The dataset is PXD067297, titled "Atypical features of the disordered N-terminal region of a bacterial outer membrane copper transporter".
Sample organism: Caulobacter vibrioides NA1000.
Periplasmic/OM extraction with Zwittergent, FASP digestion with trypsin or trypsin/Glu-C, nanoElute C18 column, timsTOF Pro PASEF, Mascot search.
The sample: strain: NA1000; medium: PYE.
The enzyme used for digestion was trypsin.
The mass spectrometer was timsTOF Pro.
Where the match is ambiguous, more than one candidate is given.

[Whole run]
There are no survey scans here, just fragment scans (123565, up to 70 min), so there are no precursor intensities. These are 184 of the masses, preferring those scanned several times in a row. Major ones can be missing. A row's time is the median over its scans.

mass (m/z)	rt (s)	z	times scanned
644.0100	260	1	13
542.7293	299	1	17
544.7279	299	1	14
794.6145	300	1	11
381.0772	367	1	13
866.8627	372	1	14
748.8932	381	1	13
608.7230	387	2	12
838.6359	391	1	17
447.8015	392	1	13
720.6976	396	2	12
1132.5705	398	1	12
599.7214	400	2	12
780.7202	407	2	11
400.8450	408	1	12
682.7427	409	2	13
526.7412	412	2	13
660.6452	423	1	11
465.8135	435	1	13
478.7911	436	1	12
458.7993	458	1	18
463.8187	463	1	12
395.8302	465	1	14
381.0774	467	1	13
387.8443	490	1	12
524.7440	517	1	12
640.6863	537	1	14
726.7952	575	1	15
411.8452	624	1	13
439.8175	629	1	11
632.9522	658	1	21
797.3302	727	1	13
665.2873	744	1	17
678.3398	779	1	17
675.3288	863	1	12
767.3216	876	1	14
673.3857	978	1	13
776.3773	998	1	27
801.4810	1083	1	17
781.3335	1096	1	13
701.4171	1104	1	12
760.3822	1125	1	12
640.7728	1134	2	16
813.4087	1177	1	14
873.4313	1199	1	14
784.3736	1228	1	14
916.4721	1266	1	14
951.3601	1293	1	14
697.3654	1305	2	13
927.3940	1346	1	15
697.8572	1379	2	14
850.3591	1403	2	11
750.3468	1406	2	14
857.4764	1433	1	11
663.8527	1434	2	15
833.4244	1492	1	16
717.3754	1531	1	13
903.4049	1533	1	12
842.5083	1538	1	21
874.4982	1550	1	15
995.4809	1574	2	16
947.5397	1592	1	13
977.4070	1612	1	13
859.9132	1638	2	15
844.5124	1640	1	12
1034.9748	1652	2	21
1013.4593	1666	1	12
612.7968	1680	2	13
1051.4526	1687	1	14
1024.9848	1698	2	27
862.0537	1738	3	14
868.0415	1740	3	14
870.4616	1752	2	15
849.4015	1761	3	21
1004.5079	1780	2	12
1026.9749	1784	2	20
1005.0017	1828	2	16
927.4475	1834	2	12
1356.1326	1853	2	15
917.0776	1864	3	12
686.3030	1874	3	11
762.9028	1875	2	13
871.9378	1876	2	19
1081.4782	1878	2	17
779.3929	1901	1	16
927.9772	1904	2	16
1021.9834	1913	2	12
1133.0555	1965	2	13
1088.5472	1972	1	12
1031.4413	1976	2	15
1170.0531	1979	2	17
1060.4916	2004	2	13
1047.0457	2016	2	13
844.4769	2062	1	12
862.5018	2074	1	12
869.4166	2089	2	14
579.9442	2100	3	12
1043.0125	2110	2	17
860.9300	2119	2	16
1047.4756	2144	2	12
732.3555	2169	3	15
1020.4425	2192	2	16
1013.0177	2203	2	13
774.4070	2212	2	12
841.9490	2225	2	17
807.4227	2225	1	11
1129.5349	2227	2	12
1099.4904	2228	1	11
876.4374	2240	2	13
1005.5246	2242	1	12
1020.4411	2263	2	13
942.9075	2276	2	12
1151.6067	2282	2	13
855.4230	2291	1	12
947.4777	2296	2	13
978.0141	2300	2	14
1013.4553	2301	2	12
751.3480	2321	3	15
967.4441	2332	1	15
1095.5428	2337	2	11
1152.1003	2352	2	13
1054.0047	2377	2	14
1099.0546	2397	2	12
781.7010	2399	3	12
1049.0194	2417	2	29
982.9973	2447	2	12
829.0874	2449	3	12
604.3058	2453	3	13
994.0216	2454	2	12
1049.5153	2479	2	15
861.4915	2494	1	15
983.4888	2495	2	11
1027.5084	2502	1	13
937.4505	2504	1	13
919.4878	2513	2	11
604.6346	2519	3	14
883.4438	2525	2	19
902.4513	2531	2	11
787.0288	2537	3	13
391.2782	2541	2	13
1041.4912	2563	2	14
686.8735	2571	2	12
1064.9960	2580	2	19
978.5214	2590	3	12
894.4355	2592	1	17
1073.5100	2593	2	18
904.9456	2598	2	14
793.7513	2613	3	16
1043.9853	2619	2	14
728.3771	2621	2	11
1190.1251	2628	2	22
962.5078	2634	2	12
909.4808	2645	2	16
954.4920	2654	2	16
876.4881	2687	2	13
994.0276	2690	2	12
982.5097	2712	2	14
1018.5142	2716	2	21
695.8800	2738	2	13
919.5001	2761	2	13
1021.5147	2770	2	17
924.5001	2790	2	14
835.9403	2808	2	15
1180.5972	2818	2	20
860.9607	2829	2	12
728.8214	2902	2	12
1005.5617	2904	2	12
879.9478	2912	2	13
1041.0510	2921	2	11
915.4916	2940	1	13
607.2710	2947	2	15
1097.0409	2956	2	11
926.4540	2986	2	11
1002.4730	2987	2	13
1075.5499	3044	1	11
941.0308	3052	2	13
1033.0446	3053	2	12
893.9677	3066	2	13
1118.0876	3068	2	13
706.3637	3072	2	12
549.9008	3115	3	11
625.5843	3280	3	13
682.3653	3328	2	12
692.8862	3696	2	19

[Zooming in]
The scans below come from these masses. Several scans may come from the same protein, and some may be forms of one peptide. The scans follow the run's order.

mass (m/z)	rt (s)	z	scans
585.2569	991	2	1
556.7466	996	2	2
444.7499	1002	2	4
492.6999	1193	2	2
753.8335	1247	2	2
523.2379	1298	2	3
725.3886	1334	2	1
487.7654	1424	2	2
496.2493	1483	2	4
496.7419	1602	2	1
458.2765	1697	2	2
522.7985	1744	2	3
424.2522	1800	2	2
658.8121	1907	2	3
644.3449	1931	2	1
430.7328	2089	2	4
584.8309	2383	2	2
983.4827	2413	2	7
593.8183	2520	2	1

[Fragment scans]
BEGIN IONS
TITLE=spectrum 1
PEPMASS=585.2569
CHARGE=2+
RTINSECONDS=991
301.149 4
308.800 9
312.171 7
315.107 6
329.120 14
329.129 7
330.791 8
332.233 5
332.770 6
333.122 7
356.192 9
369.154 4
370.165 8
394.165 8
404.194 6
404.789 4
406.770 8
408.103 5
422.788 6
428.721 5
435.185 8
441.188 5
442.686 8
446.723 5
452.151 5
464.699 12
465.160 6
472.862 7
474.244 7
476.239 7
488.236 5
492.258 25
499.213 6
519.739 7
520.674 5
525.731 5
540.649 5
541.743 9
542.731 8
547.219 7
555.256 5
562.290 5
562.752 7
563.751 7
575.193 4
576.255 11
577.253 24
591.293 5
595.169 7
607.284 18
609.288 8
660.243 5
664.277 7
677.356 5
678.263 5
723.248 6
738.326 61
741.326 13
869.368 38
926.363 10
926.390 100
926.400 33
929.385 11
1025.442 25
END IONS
Matches:
1) SGVGMMDC[Carbamidomethyl]K[Carbamidomethyl]K (confidence 70%)
2) SGVGMMDC[Carbamidomethyl]KK[Carbamidomethyl] (confidence 5%)
The doubt is over which residue is modified.
Peak annotations (best match): [(301.149, "b4"), (332.233, "y2"), (435.185, "y6^2"), (492.258, "y3"), (541.743, "y9^2"), (576.255, "precursor-H2O^2"), (607.284, "y4"), (660.243, "b7-H2O"), (678.263, "b7"), (738.326, "y5"), (869.368, "y6"), (926.390, "y7"), (1025.442, "y8")]

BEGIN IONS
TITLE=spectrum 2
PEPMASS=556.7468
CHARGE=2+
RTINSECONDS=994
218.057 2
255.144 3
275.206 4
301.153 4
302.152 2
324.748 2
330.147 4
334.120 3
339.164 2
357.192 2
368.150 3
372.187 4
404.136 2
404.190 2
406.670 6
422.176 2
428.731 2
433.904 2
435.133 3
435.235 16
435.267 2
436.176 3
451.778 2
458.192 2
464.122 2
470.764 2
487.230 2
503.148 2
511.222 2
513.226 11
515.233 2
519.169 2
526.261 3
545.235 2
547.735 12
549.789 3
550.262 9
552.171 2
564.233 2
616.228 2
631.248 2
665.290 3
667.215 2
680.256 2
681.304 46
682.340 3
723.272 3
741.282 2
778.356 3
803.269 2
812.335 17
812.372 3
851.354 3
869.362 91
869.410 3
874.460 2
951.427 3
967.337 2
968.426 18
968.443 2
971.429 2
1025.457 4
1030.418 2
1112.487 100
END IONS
Matches:
1) SGVGMMDC[Carbamidomethyl]KK (confidence 99%)
Peak annotations: [(275.206, "y2"), (301.153, "b4"), (406.670, "y6^2"), (435.133, "GMMD internal"), (435.235, "y3"), (513.226, "y9^2"), (547.735, "precursor-H2O^2"), (550.262, "y4"), (681.304, "y5"), (812.335, "y6"), (851.354, "y7-H2O"), (869.362, "y7"), (951.427, "y8-NH3"), (968.443, "y8"), (1025.457, "y9"), (1112.487, "precursor")]

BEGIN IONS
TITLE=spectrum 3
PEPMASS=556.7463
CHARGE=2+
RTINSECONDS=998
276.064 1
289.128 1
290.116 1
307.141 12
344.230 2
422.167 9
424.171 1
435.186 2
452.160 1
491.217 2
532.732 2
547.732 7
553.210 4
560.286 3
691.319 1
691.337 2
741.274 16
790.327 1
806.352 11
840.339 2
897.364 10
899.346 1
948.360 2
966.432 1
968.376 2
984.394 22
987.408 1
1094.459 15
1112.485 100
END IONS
Matches:
1) KSGVGMMDC[Carbamidomethyl]K (confidence 99%)
Peak annotations: [(276.064, "DC[Carbamidomethyl] internal"), (290.116, "y2-NH3"), (307.141, "y2"), (422.167, "y3"), (553.210, "y4"), (560.286, "b6"), (691.319, "b7"), (741.274, "y6"), (806.352, "b8"), (840.339, "y7"), (897.364, "y8"), (984.394, "y9"), (1112.485, "precursor")]

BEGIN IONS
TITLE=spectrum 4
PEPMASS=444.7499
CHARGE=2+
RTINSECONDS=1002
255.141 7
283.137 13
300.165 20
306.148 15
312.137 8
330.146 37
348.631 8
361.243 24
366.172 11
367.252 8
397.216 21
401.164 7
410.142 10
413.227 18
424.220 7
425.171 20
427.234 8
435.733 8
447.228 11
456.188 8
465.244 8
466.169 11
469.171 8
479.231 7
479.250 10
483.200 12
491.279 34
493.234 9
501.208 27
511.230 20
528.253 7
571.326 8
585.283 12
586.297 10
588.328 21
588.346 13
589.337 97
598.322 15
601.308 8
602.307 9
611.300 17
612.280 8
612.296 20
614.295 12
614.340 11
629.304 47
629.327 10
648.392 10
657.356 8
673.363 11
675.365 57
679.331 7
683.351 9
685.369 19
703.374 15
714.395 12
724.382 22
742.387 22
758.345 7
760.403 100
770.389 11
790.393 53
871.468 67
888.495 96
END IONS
Matches:
1) KGNPMTIK (confidence 99%)
Peak annotations: [(283.137, "b3-NH3"), (300.165, "b3"), (306.148, "b6-H2O^2"), (312.137, "PMT-H2O internal"), (330.146, "PMT internal"), (361.243, "y3"), (397.216, "b4"), (511.230, "b5-NH3"), (528.253, "b5"), (571.326, "y5-H2O"), (589.337, "y5"), (601.308, "a6"), (611.300, "b6-H2O"), (612.280, "b6-NH3"), (629.304, "b6"), (685.369, "y6-H2O"), (703.374, "y6"), (714.395, "a7"), (724.382, "b7-H2O"), (742.387, "b7"), (760.403, "y7"), (888.495, "precursor")]
Probable co-eluting peptide: VDSPSGLSK, charge 2, m/z 445.23; its peaks: y5 491.279, y6 588.328, y7 675.365, y8 790.393

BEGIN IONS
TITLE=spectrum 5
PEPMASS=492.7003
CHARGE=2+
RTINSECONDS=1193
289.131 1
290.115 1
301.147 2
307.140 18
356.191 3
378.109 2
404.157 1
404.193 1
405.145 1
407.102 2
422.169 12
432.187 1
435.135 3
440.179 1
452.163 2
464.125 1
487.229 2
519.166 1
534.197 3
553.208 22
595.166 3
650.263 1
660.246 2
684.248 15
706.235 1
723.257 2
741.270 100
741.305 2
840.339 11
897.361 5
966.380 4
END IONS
Against scan 3, this peptide measures about 128.09 Da lighter. The peaks in common include that scan's y2, y3, y4, y6, y7 and y8. Moved by the same mass: that scan's b6 to 432.187 (b5 here).
Matches:
1) SGVGMMDC[Carbamidomethyl]K (confidence 99%)
Peak annotations: [(289.131, "y2-H2O"), (290.115, "y2-NH3"), (301.147, "b4"), (307.140, "y2"), (404.157, "y3-H2O"), (404.193, "a5"), (405.145, "y3-NH3"), (407.102, "MDC[Carbamidomethyl] internal"), (422.169, "y3"), (432.187, "b5"), (435.135, "GMMD internal"), (440.179, "y8-H2O^2"), (553.208, "y4"), (660.246, "b7-H2O"), (684.248, "y5"), (723.257, "y6-H2O"), (741.270, "y6"), (840.339, "y7"), (897.361, "y8")]

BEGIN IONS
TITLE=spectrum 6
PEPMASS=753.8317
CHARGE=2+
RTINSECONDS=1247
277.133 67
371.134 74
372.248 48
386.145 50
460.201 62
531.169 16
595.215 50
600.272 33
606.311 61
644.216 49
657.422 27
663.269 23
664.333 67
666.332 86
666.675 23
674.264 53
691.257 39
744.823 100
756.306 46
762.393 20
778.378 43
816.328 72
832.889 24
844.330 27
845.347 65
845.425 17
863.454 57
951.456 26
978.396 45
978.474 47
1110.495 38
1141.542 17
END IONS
Matches:
1) YSDYDTVGGDSTVK (confidence 90%)
Peak annotations: [(606.311, "y6"), (644.216, "b5"), (744.823, "precursor-H2O^2"), (762.393, "y8"), (844.330, "b7"), (845.425, "y9-H2O"), (863.454, "y9"), (978.474, "y10"), (1141.542, "y11")]

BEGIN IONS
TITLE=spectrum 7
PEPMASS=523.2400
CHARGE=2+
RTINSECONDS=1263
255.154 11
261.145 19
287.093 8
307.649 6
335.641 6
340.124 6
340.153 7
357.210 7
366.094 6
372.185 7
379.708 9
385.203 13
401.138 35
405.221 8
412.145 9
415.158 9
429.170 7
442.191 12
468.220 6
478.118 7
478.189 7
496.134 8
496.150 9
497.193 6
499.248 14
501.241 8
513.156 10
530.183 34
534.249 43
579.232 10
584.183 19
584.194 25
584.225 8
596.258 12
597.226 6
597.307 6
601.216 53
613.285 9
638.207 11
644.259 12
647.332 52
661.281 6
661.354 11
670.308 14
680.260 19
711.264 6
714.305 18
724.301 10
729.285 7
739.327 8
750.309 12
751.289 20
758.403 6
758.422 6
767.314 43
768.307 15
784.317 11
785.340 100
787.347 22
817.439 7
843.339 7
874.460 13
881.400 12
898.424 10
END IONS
Matches:
1) ALAENNGDIE (confidence 98%)
Peak annotations: [(261.145, "y2"), (357.210, "a4"), (385.203, "b4"), (401.138, "NNGD internal"), (415.158, "ENNG internal"), (429.170, "AENN internal"), (499.248, "b5"), (596.258, "b6-NH3"), (613.285, "b6"), (644.259, "y6-NH3"), (661.281, "y6"), (670.308, "b7"), (767.314, "b8-H2O"), (768.307, "b8-NH3"), (785.340, "b8"), (843.339, "y8-H2O"), (881.400, "b9-NH3"), (898.424, "b9")]

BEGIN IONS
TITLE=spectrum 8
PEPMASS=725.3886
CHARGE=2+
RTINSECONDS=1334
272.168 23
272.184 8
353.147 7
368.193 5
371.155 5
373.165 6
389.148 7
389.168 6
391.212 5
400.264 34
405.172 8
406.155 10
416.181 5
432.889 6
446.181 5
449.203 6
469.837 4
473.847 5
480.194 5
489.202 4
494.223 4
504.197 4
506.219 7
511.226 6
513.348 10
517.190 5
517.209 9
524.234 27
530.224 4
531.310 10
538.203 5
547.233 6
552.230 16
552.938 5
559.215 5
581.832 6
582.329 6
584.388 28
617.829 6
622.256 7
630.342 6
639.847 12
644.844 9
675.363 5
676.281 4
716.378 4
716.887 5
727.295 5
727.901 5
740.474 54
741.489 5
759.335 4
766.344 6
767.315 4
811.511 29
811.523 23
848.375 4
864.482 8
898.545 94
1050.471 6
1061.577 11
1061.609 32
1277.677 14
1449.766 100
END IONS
Matches:
1) TADTYSAGVAIKPR (confidence 99%)
Peak annotations: [(272.168, "y2"), (371.155, "b4-H2O"), (389.168, "b4"), (400.264, "y3"), (513.348, "y4"), (524.234, "a5"), (531.310, "y10^2"), (552.230, "b5"), (581.832, "y11^2"), (582.329, "y11^2+i"), (584.388, "y5"), (630.342, "y12-H2O^2"), (716.378, "precursor-H2O^2"), (740.474, "y7"), (767.315, "b8"), (811.511, "y8"), (848.375, "b9-H2O"), (898.545, "y9"), (1061.609, "y10"), (1277.677, "y12"), (1449.766, "precursor")]

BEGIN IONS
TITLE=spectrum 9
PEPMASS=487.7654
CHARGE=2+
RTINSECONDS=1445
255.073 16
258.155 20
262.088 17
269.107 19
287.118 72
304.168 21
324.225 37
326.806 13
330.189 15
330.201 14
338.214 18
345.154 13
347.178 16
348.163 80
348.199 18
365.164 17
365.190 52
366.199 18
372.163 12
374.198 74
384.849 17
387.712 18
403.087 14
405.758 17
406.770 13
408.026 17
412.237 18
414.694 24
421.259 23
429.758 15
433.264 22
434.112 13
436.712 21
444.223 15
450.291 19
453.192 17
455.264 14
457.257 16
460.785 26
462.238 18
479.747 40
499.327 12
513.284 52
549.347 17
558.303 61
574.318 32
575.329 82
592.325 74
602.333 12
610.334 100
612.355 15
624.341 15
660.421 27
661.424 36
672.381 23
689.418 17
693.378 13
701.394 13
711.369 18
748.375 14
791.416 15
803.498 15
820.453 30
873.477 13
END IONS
Matches:
1) LNHPLLMH (confidence 95%)
Peak annotations: [(269.107, "y2-H2O"), (287.118, "y2"), (324.225, "PLL internal"), (347.178, "b3-H2O"), (348.163, "b3-NH3"), (348.199, "HPL internal"), (365.190, "b3"), (374.198, "y6^2"), (455.264, "PLLM internal"), (462.238, "b4"), (513.284, "y4"), (558.303, "b5-NH3"), (575.329, "b5"), (610.334, "y5")]

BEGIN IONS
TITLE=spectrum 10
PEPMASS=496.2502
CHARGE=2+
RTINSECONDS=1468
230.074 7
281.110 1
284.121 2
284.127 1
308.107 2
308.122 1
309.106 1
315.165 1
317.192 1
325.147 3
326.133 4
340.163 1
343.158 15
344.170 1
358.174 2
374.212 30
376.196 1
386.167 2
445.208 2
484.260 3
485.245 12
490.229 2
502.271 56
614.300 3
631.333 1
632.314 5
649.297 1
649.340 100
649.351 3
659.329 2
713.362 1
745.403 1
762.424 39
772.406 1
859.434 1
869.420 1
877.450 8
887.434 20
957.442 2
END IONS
Matches:
1) NDLFQGAAR (confidence 99%)
Peak annotations: [(230.074, "b2"), (315.165, "a3"), (317.192, "y3"), (325.147, "b3-H2O"), (326.133, "b3-NH3"), (343.158, "b3"), (374.212, "y4"), (485.245, "y5-NH3"), (490.229, "b4"), (502.271, "y5"), (632.314, "y6-NH3"), (649.340, "y6"), (745.403, "y7-NH3"), (762.424, "y7"), (859.434, "y8-H2O"), (877.450, "y8")]

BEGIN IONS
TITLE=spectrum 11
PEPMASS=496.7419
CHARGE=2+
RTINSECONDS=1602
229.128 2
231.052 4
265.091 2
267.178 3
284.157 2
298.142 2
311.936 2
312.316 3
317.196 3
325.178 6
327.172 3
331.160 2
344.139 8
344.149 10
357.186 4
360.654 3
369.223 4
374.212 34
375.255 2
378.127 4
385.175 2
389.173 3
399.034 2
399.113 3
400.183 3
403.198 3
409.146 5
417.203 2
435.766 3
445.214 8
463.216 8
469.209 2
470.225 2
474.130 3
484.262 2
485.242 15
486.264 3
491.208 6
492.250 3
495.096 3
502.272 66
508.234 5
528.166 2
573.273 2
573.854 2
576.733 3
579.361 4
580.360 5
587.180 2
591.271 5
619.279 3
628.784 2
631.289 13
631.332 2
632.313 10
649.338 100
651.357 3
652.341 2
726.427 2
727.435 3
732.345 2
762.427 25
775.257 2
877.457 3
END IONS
Relative to scan 10, this peptide measures about 0.98 Da heavier. Shared peaks include that scan's y3, y4, y5, y6, y7 and y8. Shifted by that mass: scan 10's b3 to 344.149, b4 to 491.208.
Matches:
1) N[Deamidated]DLFQGAAR (confidence 99%)
Peak annotations: [(229.128, "y2-NH3"), (317.196, "y3"), (325.178, "y6^2"), (344.149, "b3"), (357.186, "y4-NH3"), (374.212, "y4"), (485.242, "y5-NH3"), (491.208, "b4"), (502.272, "y5"), (619.279, "b5"), (632.313, "y6-NH3"), (649.338, "y6"), (762.427, "y7"), (877.457, "y8")]

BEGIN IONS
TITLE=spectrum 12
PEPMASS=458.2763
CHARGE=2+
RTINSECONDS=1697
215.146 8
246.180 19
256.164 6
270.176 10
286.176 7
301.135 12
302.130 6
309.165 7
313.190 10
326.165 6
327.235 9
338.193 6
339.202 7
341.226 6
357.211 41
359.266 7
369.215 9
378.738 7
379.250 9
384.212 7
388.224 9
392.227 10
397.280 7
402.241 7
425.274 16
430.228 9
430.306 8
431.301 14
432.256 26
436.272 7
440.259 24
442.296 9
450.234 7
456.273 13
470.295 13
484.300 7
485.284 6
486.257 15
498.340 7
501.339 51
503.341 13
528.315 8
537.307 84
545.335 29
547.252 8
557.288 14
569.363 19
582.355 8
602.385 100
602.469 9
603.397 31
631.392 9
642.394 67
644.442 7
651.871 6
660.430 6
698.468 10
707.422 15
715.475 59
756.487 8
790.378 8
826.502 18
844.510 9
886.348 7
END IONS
Matches:
1) AEITAALVK (confidence 99%)
Peak annotations: [(246.180, "y2"), (256.164, "AAL internal"), (286.176, "a3"), (357.211, "ITAA internal"), (359.266, "y3"), (430.306, "y4"), (486.257, "b5"), (501.339, "y5"), (557.288, "b6"), (602.385, "y6"), (715.475, "y7"), (826.502, "y8-H2O"), (844.510, "y8")]

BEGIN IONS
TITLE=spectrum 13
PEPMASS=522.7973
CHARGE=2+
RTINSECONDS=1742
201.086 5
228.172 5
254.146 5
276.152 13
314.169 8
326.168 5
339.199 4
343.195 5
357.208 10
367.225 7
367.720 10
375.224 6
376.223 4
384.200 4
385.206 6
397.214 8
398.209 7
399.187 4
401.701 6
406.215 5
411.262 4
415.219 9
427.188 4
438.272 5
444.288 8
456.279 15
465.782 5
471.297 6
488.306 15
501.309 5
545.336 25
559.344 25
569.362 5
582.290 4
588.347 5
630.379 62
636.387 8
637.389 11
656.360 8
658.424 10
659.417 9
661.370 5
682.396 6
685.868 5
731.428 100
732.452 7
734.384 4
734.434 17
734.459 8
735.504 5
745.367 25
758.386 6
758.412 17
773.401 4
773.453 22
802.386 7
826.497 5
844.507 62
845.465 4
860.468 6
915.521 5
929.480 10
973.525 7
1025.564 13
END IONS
Against scan 12, the neutral mass is about 129.04 Da heavier. Moved by the same mass: that scan's y2 to 375.224 (y3 here), y3 to 488.306 (y4 here), y4 to 559.344 (y5 here), y5 to 630.379 (y6 here), y6 to 731.428 (y7 here).
Matches:
1) AEITAALVKE (confidence 99%)
Peak annotations: [(201.086, "b2"), (276.152, "y2"), (314.169, "b3"), (357.208, "y3-H2O"), (375.224, "y3"), (397.214, "b4-H2O"), (415.219, "b4"), (488.306, "y4"), (559.344, "y5"), (630.379, "y6"), (731.428, "y7"), (826.497, "y8-H2O"), (844.507, "y8")]

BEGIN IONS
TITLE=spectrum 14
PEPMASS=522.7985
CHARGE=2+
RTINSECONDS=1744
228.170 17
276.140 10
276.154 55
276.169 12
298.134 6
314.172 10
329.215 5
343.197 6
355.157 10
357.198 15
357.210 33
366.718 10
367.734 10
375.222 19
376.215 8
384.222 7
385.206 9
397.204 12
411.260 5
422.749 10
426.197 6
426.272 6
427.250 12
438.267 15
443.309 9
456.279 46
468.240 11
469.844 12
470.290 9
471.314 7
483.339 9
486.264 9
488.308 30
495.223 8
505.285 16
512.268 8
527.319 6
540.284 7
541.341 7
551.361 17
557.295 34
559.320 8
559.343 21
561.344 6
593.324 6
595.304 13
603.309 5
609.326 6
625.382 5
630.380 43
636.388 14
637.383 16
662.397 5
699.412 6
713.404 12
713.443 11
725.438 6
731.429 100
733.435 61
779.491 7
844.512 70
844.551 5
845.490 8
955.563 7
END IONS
Same precursor as scan 13 and at about the same time. Shared peaks include that scan's b3, y2, y3, y4, y5, y6, y7 and y8.
Matches:
1) AEITAALVKE (confidence 99%)
Peak annotations: [(228.170, "VK internal"), (276.154, "y2"), (314.172, "b3"), (357.210, "y3-H2O"), (375.222, "y3"), (397.204, "b4-H2O"), (468.240, "b5-H2O"), (470.290, "y4-H2O"), (486.264, "b5"), (488.308, "y4"), (541.341, "y5-H2O"), (557.295, "b6"), (559.343, "y5"), (630.380, "y6"), (731.429, "y7"), (844.512, "y8"), (955.563, "y9-H2O")]

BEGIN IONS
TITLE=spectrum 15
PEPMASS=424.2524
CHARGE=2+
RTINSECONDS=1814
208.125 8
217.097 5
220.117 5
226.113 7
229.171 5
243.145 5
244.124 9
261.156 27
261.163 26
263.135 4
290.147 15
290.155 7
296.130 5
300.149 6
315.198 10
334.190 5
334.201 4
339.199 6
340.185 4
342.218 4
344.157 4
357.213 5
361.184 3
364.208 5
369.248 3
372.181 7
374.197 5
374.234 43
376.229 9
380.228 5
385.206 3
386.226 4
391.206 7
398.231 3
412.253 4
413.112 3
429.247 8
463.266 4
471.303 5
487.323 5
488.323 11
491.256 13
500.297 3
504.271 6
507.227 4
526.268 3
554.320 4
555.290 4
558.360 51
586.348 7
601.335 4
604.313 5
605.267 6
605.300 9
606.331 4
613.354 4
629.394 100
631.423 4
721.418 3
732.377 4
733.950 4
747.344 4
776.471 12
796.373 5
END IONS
Matches:
1) AFAAILNK (confidence 99%)
Peak annotations: [(243.145, "y2-H2O"), (244.124, "y2-NH3"), (261.156, "y2"), (290.147, "b3"), (315.198, "y6^2"), (357.213, "y3-NH3"), (361.184, "b4"), (369.248, "AAIL internal"), (374.234, "y3"), (380.228, "y7-NH3^2"), (412.253, "AILN internal"), (487.323, "y4"), (558.360, "y5"), (629.394, "y6"), (776.471, "y7")]

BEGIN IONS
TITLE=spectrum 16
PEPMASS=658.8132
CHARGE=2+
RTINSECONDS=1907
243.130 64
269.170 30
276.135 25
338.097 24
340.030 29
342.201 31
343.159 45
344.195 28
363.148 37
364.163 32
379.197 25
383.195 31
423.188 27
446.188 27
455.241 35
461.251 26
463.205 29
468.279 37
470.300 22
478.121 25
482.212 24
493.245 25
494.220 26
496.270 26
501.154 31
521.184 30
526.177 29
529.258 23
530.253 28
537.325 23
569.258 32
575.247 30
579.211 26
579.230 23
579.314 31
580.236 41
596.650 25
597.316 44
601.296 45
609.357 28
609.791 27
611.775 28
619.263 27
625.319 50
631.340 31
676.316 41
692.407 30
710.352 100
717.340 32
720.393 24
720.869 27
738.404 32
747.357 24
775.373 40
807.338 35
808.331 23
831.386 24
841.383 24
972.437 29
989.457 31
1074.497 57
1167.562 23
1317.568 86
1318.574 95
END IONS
Matches:
1) IEPGIDITDQSE (confidence 75%)
Peak annotations: [(243.130, "b2"), (363.148, "y3"), (379.197, "b4-H2O"), (579.230, "y5"), (625.319, "b6"), (720.393, "b7-H2O"), (738.404, "b7"), (807.338, "y7"), (1074.497, "y10")]

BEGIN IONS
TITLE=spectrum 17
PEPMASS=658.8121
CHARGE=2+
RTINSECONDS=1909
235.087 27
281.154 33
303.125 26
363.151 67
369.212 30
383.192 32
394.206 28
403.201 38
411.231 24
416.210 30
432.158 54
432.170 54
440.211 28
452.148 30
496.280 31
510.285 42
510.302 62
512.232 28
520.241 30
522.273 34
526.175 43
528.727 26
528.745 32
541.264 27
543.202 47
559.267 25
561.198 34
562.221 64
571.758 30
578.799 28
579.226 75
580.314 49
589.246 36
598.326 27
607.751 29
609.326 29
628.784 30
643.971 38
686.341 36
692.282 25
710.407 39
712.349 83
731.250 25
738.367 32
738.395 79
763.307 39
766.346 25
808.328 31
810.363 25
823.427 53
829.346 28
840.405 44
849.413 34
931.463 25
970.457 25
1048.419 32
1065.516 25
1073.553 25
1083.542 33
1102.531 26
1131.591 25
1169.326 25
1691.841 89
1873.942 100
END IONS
Matches:
1) IEPGIDITDQSE (confidence 45%)
Peak annotations: [(363.151, "y3"), (510.285, "b5"), (579.226, "y5"), (710.407, "a7"), (738.395, "b7"), (1065.516, "b10-NH3")]

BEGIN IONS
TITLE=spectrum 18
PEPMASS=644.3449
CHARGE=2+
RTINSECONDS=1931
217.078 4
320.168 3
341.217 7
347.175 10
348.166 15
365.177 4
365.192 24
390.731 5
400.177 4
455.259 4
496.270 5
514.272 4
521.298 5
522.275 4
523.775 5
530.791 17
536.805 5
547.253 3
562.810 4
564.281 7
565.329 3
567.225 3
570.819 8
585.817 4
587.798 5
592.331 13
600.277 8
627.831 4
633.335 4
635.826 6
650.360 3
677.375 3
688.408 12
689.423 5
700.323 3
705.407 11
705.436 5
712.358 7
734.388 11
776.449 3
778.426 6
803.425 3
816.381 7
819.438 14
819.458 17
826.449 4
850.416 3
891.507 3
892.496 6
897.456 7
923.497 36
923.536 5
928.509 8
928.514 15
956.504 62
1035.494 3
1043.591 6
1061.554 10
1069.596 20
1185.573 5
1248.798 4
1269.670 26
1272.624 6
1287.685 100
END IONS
Compared with scan 9, this peptide measures about 313.16 Da heavier. Recurring here: that scan's b3. Shifted by that mass, divided by the ion's charge: that scan's y2 to 600.277 (y5 here), y4 to 826.449 (y7 here), y5 to 923.497 (y8 here), y6^2 to 530.791 (y9^2 here).
Matches:
1) LNHPLLMHIAE (confidence 99%)
Peak annotations: [(348.166, "b3-NH3"), (365.192, "b3"), (530.791, "y9^2"), (570.819, "b10^2"), (587.798, "y10^2"), (600.277, "y5"), (635.826, "precursor-NH3^2"), (688.408, "b6"), (705.407, "PLLMHI internal"), (819.458, "b7"), (826.449, "y7"), (923.497, "y8"), (928.514, "a8"), (956.504, "b8"), (1069.596, "b9"), (1287.685, "precursor")]

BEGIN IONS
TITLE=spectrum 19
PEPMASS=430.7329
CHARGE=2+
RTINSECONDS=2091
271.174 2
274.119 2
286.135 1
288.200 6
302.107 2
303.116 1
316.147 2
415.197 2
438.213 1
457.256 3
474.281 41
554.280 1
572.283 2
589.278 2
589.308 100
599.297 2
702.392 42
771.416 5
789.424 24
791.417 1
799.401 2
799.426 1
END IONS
Matches:
1) ASIDWLR (confidence 99%)
Peak annotations: [(271.174, "y2-NH3"), (288.200, "y2"), (316.147, "SID internal"), (415.197, "IDW internal"), (457.256, "y3-NH3"), (474.281, "y3"), (572.283, "y4-NH3"), (589.308, "y4"), (702.392, "y5"), (771.416, "y6-H2O"), (789.424, "y6")]

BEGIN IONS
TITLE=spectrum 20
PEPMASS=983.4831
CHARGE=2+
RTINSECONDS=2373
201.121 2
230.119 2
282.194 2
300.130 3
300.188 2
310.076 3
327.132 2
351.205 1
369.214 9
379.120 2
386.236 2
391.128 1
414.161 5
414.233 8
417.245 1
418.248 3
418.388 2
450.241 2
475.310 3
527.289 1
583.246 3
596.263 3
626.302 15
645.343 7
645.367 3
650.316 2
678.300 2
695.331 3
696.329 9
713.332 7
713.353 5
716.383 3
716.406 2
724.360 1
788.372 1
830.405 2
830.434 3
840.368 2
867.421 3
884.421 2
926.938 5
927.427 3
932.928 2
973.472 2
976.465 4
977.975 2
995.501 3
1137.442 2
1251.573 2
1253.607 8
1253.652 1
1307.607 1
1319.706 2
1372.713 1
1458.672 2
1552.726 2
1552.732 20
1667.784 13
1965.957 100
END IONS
Matches:
1) LSVNPDSPYYNADLLER (confidence 99%)
Peak annotations: [(201.121, "b2"), (300.188, "b3"), (386.236, "a4"), (414.161, "NPDS internal"), (414.233, "b4"), (417.245, "y3"), (626.302, "b6"), (645.367, "y5"), (695.331, "b7-H2O"), (696.329, "b7-NH3"), (713.353, "b7"), (716.383, "y6"), (830.434, "y7"), (926.938, "y16^2"), (973.472, "b9"), (976.465, "y8-NH3"), (1253.607, "y10"), (1552.726, "y13"), (1965.957, "precursor")]

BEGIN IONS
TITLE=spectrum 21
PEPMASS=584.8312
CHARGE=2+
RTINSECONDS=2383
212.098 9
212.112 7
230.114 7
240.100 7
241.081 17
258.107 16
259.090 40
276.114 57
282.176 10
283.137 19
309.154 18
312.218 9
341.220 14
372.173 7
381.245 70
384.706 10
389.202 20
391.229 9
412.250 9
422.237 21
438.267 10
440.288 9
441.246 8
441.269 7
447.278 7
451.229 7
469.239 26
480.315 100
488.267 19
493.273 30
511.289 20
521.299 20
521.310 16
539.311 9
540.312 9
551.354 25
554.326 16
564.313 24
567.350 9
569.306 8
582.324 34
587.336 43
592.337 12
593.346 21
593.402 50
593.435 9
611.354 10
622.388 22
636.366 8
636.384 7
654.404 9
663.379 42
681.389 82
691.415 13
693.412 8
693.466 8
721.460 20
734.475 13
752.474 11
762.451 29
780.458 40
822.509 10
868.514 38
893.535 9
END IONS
Matches:
1) AASAPAIVVIQE (confidence 99%)
Peak annotations: [(230.114, "b3"), (258.107, "y2-H2O"), (259.090, "y2-NH3"), (276.114, "y2"), (283.137, "b4-H2O"), (341.220, "VIQ internal"), (372.173, "y3-NH3"), (381.245, "PAIV internal"), (389.202, "y3"), (440.288, "VVIQ internal"), (441.246, "a6"), (451.229, "b6-H2O"), (469.239, "b6"), (480.315, "PAIVV internal"), (488.267, "y4"), (554.326, "a7"), (564.313, "b7-H2O"), (582.324, "b7"), (587.336, "y5"), (593.402, "PAIVVI internal"), (663.379, "b8-H2O"), (681.389, "b8"), (762.451, "b9-H2O"), (780.458, "b9"), (868.514, "y8"), (893.535, "b10")]

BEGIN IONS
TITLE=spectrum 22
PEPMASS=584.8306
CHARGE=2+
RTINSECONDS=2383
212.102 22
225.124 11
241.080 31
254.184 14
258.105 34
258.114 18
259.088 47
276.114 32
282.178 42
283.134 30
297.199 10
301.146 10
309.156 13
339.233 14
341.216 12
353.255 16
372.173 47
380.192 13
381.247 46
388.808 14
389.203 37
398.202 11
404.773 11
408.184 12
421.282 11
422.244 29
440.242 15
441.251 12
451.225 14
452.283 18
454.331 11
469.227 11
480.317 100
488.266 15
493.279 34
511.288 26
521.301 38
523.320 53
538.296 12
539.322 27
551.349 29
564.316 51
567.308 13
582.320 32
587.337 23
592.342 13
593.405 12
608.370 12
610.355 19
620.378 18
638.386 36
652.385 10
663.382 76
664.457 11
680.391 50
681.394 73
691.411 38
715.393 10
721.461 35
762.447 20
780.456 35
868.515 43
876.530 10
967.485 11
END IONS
The same precursor as scan 21 and at about the same time. The peaks in common include that scan's b7, b8, b9, y2, y3, y4, y5 and y8.
Matches:
1) AASAPAIVVIQE (confidence 99%)
Peak annotations: [(212.102, "b3-H2O"), (258.105, "y2-H2O"), (259.088, "y2-NH3"), (276.114, "y2"), (282.178, "PAI internal"), (283.134, "b4-H2O"), (301.146, "b4"), (341.216, "VIQ internal"), (372.173, "y3-NH3"), (380.192, "b5-H2O"), (381.247, "PAIV internal"), (389.203, "y3"), (398.202, "b5"), (451.225, "b6-H2O"), (480.317, "PAIVV internal"), (488.266, "y4"), (564.316, "b7-H2O"), (582.320, "b7"), (587.337, "y5"), (663.382, "b8-H2O"), (681.394, "b8"), (762.447, "b9-H2O"), (780.456, "b9"), (868.515, "y8")]

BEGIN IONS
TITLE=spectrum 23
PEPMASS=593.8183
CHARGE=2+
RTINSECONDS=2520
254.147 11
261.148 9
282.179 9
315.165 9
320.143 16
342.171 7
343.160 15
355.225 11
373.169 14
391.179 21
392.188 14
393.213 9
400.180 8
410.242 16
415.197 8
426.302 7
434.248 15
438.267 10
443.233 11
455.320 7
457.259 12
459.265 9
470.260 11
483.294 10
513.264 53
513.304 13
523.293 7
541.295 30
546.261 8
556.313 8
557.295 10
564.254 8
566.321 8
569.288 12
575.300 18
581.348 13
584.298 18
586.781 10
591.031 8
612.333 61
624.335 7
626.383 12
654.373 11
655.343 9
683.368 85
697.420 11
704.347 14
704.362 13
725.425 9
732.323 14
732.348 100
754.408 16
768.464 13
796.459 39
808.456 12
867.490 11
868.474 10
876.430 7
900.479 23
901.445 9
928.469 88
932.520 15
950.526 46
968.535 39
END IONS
Matches:
1) AAAEGLVAIATAE (confidence 99%)
Peak annotations: [(315.165, "a4"), (320.143, "y3"), (343.160, "b4"), (373.169, "y4-H2O"), (391.179, "y4"), (400.180, "b5"), (513.264, "b6"), (557.295, "y6-H2O"), (575.300, "y6"), (612.333, "b7"), (683.368, "b8"), (796.459, "b9"), (867.490, "b10"), (950.526, "b11-H2O"), (968.535, "b11")]

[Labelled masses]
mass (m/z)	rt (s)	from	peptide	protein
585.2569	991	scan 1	SGVGMMDC[Carbamidomethyl]K[Carbamidomethyl]K (uncertain)	tsf, if the peptide is right
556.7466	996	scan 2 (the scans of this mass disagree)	SGVGMMDC[Carbamidomethyl]KK	tsf
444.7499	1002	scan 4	KGNPMTIK	Glutathione peroxidase (A0A0H3CBN3)
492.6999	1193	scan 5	SGVGMMDC[Carbamidomethyl]K	tsf
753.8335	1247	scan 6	YSDYDTVGGDSTVK	TonB-dependent outer membrane receptor (A0A0H3C771)
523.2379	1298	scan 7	ALAENNGDIE	tsf
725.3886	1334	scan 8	TADTYSAGVAIKPR	TonB-dependent outer membrane receptor (A0A0H3C771)
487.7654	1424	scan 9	LNHPLLMH	Carboxymethylenebutenolidase (A0A0H3CEA0)
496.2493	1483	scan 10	NDLFQGAAR	tsf
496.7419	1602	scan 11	N[Deamidated]DLFQGAAR	tsf
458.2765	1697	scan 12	AEITAALVK	tsf
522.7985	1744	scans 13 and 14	AEITAALVKE	tsf
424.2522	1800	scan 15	AFAAILNK	rlmN
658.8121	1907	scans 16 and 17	IEPGIDITDQSE (uncertain)	Carboxymethylenebutenolidase (A0A0H3CEA0), if the peptide is right
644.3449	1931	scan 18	LNHPLLMHIAE	Carboxymethylenebutenolidase (A0A0H3CEA0)
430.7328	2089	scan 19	ASIDWLR	tsf
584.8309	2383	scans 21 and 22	AASAPAIVVIQE	Carboxymethylenebutenolidase (A0A0H3CEA0)
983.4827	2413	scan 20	LSVNPDSPYYNADLLER	Glutathione peroxidase (A0A0H3CBN3)
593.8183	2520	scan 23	AAAEGLVAIATAE	tsf

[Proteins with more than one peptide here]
- Scans 2, 3, 5, 7, 10, 11, 12, 13, 14, 19 and 23: 9 peptides of Elongation factor Ts (tsf, B8GWS2). These scans cover residues 2-11, 15-42, 56-68 and 90-98 of its 312 residues. Scan 1 may belong here too.
- Scans 4 and 20: 2 peptides of Glutathione peroxidase (CCNA_02273, A0A0H3CBN3). These scans cover residues 9-25 and 60-67 of its 82 residues.
- Scans 6 and 8: 2 peptides of TonB-dependent outer membrane receptor (CCNA_01695, A0A0H3C771). These scans cover residues 626-639 and 728-741 of its 970 residues.
- Scans 9, 18, 21 and 22: 3 peptides of Carboxymethylenebutenolidase (CCNA_03874, A0A0H3CEA0). These scans cover residues 23-34 and 157-167 of its 231 residues. Scans 16 and 17 may belong here too.